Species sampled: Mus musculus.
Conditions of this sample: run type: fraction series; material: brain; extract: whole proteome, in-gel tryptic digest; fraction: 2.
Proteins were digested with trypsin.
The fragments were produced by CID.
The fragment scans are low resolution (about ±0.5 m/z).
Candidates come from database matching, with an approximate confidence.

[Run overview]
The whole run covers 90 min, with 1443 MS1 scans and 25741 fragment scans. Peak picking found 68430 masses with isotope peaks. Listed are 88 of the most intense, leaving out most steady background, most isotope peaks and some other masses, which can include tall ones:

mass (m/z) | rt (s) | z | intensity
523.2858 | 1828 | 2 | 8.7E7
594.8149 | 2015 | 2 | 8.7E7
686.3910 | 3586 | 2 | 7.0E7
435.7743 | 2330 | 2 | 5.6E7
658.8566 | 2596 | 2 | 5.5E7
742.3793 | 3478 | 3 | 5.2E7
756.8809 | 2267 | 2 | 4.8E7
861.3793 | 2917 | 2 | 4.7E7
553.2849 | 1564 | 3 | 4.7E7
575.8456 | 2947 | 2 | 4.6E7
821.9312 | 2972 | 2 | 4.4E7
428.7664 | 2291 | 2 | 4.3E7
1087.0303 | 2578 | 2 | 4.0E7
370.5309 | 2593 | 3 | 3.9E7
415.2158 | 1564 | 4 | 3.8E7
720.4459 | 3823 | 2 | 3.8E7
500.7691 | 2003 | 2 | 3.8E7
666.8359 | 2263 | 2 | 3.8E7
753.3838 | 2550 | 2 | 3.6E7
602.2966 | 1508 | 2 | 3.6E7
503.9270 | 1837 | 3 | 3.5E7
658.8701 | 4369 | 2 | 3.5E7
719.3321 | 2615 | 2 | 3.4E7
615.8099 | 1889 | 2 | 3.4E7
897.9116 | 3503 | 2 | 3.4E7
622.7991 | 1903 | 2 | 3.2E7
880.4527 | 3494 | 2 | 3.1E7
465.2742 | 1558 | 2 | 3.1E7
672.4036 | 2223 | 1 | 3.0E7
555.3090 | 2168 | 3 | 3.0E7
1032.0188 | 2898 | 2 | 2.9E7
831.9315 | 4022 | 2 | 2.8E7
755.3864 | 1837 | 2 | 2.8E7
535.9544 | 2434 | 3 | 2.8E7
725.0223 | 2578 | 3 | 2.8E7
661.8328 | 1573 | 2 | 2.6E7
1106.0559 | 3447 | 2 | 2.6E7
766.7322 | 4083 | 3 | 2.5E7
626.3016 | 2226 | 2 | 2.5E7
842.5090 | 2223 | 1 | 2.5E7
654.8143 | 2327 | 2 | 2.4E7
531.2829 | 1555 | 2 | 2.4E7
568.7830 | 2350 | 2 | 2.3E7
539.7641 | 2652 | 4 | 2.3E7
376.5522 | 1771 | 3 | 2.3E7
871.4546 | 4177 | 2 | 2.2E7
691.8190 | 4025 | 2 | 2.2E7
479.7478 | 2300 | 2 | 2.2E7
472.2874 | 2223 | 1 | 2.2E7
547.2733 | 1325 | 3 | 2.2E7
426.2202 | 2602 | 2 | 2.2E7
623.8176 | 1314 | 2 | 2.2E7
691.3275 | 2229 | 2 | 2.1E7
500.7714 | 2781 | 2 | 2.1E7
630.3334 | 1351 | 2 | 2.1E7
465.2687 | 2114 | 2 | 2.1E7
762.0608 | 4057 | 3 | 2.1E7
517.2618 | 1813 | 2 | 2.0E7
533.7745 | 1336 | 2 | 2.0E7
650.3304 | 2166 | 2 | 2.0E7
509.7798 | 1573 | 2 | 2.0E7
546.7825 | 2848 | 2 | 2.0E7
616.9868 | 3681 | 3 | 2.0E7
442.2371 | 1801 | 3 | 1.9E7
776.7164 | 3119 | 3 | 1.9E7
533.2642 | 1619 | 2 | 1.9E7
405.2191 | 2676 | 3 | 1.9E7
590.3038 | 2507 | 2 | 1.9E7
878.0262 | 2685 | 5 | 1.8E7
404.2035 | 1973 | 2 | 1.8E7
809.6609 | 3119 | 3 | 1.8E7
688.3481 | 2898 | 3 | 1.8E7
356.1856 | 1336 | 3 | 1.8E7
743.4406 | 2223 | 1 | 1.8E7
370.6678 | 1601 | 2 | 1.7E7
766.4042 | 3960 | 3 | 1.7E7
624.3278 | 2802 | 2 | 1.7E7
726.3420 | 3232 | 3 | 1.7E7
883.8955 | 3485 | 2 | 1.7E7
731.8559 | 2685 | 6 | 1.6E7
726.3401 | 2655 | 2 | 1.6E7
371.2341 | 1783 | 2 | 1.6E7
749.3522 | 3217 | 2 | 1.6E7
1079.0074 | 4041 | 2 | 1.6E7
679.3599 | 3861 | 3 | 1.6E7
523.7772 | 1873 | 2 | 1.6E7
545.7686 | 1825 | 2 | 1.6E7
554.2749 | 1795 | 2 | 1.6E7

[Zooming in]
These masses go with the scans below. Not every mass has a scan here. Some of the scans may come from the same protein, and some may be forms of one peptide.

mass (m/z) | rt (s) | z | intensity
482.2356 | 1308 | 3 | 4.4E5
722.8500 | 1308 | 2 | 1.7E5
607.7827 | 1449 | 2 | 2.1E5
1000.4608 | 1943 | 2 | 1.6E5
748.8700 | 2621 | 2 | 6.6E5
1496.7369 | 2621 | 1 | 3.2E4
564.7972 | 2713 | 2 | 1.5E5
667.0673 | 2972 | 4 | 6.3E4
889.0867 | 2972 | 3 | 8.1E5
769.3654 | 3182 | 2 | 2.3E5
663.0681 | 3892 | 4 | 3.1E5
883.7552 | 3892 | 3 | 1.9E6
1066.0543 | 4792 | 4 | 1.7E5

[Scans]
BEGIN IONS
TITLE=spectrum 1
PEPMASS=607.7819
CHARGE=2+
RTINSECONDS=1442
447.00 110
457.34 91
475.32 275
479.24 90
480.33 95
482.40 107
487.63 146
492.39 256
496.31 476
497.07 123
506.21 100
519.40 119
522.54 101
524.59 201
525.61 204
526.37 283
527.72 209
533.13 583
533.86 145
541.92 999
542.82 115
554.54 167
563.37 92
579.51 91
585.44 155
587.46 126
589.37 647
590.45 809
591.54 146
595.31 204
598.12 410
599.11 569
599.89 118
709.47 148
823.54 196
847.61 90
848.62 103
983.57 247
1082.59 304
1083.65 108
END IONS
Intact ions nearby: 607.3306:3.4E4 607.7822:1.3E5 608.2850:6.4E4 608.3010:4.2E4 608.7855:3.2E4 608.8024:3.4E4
Call: AVSHSLNNC(cam)VN [99%]
Protein: Talin-2 (Tln2, Q71LX4)
Peak labels: {"482.40": "b5", "506.21": "y4", "541.92": "b10^2+", "595.31": "b6", "599.11": "p-H2O^2+", "709.47": "b7", "823.54": "b8", "983.57": "b9", "1082.59": "b10", "1083.65": "b10 isotope"}

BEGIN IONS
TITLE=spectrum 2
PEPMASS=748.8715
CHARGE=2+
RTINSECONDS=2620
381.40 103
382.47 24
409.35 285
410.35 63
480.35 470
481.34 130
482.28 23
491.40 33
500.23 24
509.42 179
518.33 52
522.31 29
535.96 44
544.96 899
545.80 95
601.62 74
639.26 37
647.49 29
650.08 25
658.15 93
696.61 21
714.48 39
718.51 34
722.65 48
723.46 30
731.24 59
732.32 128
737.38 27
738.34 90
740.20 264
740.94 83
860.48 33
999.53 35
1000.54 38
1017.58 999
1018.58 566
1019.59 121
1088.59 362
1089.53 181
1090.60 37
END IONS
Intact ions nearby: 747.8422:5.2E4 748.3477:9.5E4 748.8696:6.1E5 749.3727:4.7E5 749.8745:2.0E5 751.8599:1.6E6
Call: (pyro)-QALIAPGDTESQQR [90%]
Protein: Talin-2 (Tln2, Q71LX4)
Peak labels: {"381.40": "a4", "409.35": "b4", "410.35": "b4 isotope", "480.35": "b5", "481.34": "b5 isotope", "509.42": "y9^2+", "518.33": "y4", "544.96": "y10^2+", "647.49": "y5", "658.15": "y12^2+", "740.20": "p-H2O^2+", "999.53": "y9-H2O", "1000.54": "y9-NH3", "1017.58": "y9", "1018.58": "y9 isotope", "1088.59": "y10", "1089.53": "y10 isotope"}

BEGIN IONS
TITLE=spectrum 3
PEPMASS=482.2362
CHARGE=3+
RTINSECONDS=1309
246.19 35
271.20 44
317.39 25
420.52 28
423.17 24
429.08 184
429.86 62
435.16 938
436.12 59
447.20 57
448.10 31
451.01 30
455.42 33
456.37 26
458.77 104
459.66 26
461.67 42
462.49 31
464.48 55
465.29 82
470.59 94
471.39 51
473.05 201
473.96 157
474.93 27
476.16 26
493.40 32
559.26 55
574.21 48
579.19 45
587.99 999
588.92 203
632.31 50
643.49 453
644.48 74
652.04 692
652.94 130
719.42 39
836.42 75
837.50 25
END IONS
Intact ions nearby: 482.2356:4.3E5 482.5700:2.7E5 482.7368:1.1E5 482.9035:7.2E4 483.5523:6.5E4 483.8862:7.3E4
Call: AAQGNEHYTGVAAR [99%]
Protein: Talin-2 (Tln2, Q71LX4)
Peak labels: {"246.19": "y2", "271.20": "b3", "435.16": "y12^3+", "458.77": "y13^3+", "473.05": "y5", "559.26": "y10^2+", "574.21": "y6", "587.99": "y11^2+", "652.04": "y12^2+"}

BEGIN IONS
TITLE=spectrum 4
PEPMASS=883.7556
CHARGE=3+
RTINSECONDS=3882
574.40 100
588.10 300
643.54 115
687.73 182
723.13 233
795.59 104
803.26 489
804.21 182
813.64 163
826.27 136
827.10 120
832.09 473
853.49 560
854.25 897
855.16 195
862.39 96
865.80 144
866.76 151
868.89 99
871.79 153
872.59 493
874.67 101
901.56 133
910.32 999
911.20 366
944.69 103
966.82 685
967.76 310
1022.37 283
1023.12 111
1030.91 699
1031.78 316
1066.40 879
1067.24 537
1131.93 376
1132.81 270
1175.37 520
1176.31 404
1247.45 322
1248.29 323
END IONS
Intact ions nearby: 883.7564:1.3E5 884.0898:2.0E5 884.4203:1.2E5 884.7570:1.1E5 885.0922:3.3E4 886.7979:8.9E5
Call: GVGSSMAQLLTC(cam)AAQGNEHYTGVAAR [99%]
Protein: Talin-2 (Tln2, Q71LX4)
Peak labels: {"574.40": "y6", "588.10": "y11^2+", "687.73": "y13^2+ or y19^3+", "723.13": "y14^2+", "803.26": "y15^2+", "832.09": "y24^3+", "853.49": "y16^2+", "874.67": "y8", "910.32": "y17^2+", "944.69": "b10", "966.82": "y18^2+", "1030.91": "y19^2+", "1066.40": "y20^2+", "1131.93": "y21^2+", "1175.37": "y22^2+", "1247.45": "y24^2+"}

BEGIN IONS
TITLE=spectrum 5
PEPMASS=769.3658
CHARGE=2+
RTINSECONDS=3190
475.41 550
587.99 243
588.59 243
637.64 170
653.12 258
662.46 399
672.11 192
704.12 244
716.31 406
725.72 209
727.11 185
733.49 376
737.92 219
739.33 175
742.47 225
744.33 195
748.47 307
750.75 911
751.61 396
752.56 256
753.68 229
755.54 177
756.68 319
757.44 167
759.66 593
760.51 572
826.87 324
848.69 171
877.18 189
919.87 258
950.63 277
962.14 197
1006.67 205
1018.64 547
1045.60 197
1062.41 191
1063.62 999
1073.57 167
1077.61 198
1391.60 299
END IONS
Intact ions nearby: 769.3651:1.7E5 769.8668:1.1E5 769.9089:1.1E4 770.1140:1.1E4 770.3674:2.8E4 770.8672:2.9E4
Call: DVMEGSAM(ox)LIQEAK [99%]
Protein: Talin-2 (Tln2, Q71LX4)
Peak labels: {"475.41": "y4 or b4", "588.59": "y5", "662.46": "y12^2+", "848.69": "y7", "919.87": "y8", "950.63": "b9", "1006.67": "y9", "1045.60": "b10-H2O or y10-H2O", "1063.62": "y10 or b10", "1391.60": "b13"}

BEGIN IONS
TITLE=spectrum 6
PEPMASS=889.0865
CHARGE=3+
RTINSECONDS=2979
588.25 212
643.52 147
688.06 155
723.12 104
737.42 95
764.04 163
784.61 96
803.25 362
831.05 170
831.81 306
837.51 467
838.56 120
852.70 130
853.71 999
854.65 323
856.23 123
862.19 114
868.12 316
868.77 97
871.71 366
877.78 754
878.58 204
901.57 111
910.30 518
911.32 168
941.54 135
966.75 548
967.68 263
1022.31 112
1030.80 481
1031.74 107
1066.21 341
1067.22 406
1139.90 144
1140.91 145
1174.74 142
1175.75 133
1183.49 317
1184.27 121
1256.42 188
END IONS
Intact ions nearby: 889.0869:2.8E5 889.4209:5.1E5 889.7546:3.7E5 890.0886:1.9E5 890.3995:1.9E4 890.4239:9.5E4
Against scan 4, this peptide measures about 15.99 Da heavier. Shared peaks include scan 4's y14^2+, y15^2+, y16^2+, y17^2+, y18^2+, y19^2+ and y20^2+. Shifted by that mass, divided by the ion's charge: scan 4's y21^2+ to 1139.90, y22^2+ to 1183.49, y24^3+ to 837.51.
Call: GVGSSM(ox)AQLLTC(cam)AAQGNEHYTGVAAR [90%]
Protein: Talin-2 (Tln2, Q71LX4)
Peak labels: {"588.25": "b7-H2O or y11^2+", "723.12": "y14^2+", "737.42": "y7", "803.25": "y15^2+", "831.81": "b17^2+", "837.51": "y24^3+", "853.71": "y16^2+", "910.30": "y17^2+", "966.75": "y18^2+", "1030.80": "y19^2+", "1066.21": "y20^2+", "1139.90": "y21^2+", "1183.49": "y22^2+"}

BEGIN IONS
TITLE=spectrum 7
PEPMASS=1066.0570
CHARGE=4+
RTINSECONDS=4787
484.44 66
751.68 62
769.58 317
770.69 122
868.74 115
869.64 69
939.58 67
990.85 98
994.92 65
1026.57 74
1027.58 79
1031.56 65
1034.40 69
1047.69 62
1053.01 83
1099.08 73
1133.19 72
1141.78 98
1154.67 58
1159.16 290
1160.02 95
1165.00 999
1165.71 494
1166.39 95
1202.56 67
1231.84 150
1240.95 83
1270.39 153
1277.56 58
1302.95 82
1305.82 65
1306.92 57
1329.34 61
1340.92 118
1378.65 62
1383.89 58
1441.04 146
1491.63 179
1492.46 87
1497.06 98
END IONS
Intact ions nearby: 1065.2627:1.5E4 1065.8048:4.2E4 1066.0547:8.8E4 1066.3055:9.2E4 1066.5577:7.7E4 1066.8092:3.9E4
Call: KLLVDSLPPSTKPFQEAQSELNQAAADLNQSAGEVVHATR picked at isotope +1 [25%] / KLLVDSLPPSTKPFQEAQ(deam)SELNQAAADLNQSAGEVVHATR [15%] / KLLVDSLPPSTKPFQEAQSELN(deam)QAAADLNQSAGEVVHATR [10%] / KLLVDSLPPSTKPFQEAQSELNQAAADLN(deam)QSAGEVVHATR [10%]
Protein: Talin-2 (Tln2, Q71LX4), if the peptide is right
Peak labels (first sequence): {"484.44": "y4", "751.68": "b7-H2O", "769.58": "b7", "770.69": "b7 isotope", "868.74": "y8", "869.64": "y8 isotope", "939.58": "y9", "990.85": "b18^2+", "994.92": "y28^3+", "1026.57": "y10", "1034.40": "b19^2+", "1099.08": "b20^2+", "1154.67": "y11", "1165.00": "y33^3+", "1202.56": "y34^3+", "1240.95": "y24^2+", "1302.95": "b24-H2O^2+ or y37^3+", "1329.34": "b38^3+", "1491.63": "y28^2+", "1497.06": "b28^2+ or y14"}

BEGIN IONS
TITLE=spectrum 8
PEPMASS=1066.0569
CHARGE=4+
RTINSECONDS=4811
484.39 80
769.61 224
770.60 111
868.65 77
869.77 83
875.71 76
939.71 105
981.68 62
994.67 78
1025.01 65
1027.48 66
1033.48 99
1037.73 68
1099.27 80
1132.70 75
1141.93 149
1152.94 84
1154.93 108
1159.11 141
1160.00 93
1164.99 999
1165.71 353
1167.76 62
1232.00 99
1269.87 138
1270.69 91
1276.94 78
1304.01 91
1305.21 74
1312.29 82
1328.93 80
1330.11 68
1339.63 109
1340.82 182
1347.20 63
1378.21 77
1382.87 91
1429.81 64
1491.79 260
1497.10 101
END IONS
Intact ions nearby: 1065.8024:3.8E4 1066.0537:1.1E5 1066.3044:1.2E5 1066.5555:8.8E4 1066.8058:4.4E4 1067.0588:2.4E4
Call: KLLVDSLPPSTKPFQEAQSELNQAAADLN(deam)QSAGEVVHATR [25%] / KLLVDSLPPSTKPFQEAQSELNQAAADLNQSAGEVVHATR picked at isotope +1 [15%] / KLLVDSLPPSTKPFQEAQSELN(deam)QAAADLNQSAGEVVHATR [10%] / KLLVDSLPPSTKPFQEAQSELNQAAADLNQ(deam)SAGEVVHATR [10%]
Protein: Talin-2 (Tln2, Q71LX4), if the peptide is right
Peak labels (first sequence): {"484.39": "y4", "769.61": "b7", "770.60": "b7 isotope", "868.65": "y8", "939.71": "y9", "1033.48": "y20^2+", "1037.73": "y29^3+", "1141.93": "y22^2+", "1164.99": "y33^3+", "1232.00": "y35^3+", "1269.87": "y12", "1270.69": "y12 isotope", "1340.82": "y38^3+", "1382.87": "y13", "1491.79": "y28^2+", "1497.10": "b28^2+"}

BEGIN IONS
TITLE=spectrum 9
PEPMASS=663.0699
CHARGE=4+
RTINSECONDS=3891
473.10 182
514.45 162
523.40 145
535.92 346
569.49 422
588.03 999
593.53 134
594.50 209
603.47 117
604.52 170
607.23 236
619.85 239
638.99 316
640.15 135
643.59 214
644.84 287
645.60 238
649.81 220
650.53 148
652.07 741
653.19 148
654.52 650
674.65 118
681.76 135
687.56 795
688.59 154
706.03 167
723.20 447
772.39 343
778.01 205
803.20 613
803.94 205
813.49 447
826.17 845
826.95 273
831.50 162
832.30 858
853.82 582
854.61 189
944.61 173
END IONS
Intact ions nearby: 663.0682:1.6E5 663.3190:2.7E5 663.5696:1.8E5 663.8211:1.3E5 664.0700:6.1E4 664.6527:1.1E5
The same neutral mass as scan 4, at another charge and at about the same time. The peaks in common include scan 4's b10, y11^2+, y14^2+, y15^2+ and y16^2+.
Call: GVGSSMAQLLTC(cam)AAQGNEHYTGVAAR [90%]
Protein: Talin-2 (Tln2, Q71LX4)
Peak labels: {"535.92": "y15^3+", "569.49": "y16^3+", "588.03": "y11^2+", "607.23": "y17^3+", "638.99": "b13^2+", "644.84": "y18^3+", "652.07": "y12^2+", "674.65": "b14^2+", "687.56": "y13^2+ or y19^3+", "723.20": "y14^2+", "803.20": "y15^2+", "831.50": "b9", "853.82": "y16^2+", "944.61": "b10"}

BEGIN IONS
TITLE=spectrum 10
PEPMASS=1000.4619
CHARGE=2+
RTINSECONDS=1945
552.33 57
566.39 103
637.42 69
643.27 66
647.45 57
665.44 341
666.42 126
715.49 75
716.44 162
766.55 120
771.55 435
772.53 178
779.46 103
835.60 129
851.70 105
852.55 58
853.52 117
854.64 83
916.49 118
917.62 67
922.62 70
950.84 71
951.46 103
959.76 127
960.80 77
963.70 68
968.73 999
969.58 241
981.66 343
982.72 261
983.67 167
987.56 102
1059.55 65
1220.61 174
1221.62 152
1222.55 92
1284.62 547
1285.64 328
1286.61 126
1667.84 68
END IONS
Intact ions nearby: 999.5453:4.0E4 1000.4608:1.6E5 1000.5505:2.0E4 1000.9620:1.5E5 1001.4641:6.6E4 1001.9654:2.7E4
Call: GVAASTNDPEAAHAM(ox)LDSAR [90%]
Protein: Talin-2 (Tln2, Q71LX4)
Peak labels: {"716.44": "b8", "779.46": "y7", "851.70": "y16^2+", "916.49": "y8", "917.62": "y8 isotope", "922.62": "y18^2+", "987.56": "y9", "1221.62": "b13", "1222.55": "b13 isotope", "1284.62": "y12", "1285.64": "y12 isotope", "1667.84": "b17"}

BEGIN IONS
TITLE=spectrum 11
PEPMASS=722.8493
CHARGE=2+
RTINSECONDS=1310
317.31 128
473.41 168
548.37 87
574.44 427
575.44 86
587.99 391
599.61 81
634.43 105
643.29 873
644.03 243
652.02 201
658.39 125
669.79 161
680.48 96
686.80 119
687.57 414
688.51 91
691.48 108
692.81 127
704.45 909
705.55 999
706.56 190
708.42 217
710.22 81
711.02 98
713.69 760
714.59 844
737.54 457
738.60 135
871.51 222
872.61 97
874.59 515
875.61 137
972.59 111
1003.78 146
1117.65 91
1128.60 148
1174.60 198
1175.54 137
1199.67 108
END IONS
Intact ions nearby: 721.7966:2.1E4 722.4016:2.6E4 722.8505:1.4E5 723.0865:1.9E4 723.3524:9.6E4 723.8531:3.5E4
Same neutral mass as scan 3, in a different charge state and at about the same time. The peaks in common include that scan's y5, y6, y11^2+ and y12^2+.
Call: AAQGNEHYTGVAAR [99%]
Protein: Talin-2 (Tln2, Q71LX4)
Peak labels: {"317.31": "y3", "473.41": "y5", "574.44": "y6", "575.44": "y6 isotope", "587.99": "y11^2+", "652.02": "y12^2+", "687.57": "y13^2+", "691.48": "b7-NH3", "708.42": "b7", "713.69": "p-H2O^2+", "737.54": "y7", "738.60": "y7 isotope", "871.51": "b8", "872.61": "b8 isotope", "874.59": "y8", "875.61": "y8 isotope", "972.59": "b9", "1117.65": "y10", "1128.60": "b11", "1174.60": "y11", "1175.54": "y11 isotope", "1199.67": "b12"}

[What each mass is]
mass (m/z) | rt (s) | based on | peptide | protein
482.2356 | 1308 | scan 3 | AAQGNEHYTGVAAR | Tln2
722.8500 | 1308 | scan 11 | AAQGNEHYTGVAAR | Tln2
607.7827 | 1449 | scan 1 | AVSHSLNNC(cam)VN | Tln2
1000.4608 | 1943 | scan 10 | GVAASTNDPEAAHAM(ox)LDSAR | Tln2
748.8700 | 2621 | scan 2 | (pyro)-QALIAPGDTESQQR | Tln2
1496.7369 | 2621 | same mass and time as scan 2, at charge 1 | (pyro)-QALIAPGDTESQQR | Tln2
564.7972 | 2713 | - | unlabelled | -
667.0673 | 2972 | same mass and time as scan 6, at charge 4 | GVGSSM(ox)AQLLTC(cam)AAQGNEHYTGVAAR | Tln2
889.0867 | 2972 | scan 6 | GVGSSM(ox)AQLLTC(cam)AAQGNEHYTGVAAR | Tln2
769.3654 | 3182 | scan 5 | DVMEGSAM(ox)LIQEAK | Tln2
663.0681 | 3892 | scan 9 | GVGSSMAQLLTC(cam)AAQGNEHYTGVAAR | Tln2
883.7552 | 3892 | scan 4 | GVGSSMAQLLTC(cam)AAQGNEHYTGVAAR | Tln2
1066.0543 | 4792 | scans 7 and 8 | KLLVDSLPPSTKPFQEAQSELNQAAADLNQSAGEVVHATR picked at isotope +1 (only a guess) | Tln2, if the peptide is right

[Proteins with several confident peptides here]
- Scans 1, 2, 3, 4, 5, 6, 9, 10 and 11: 6 peptides of Talin-2 (Tln2, Q71LX4). These scans cover residues 1100-1125, 1140-1187 and 1194-1204 of its 2375 residues. Scans 7 and 8 may belong here too.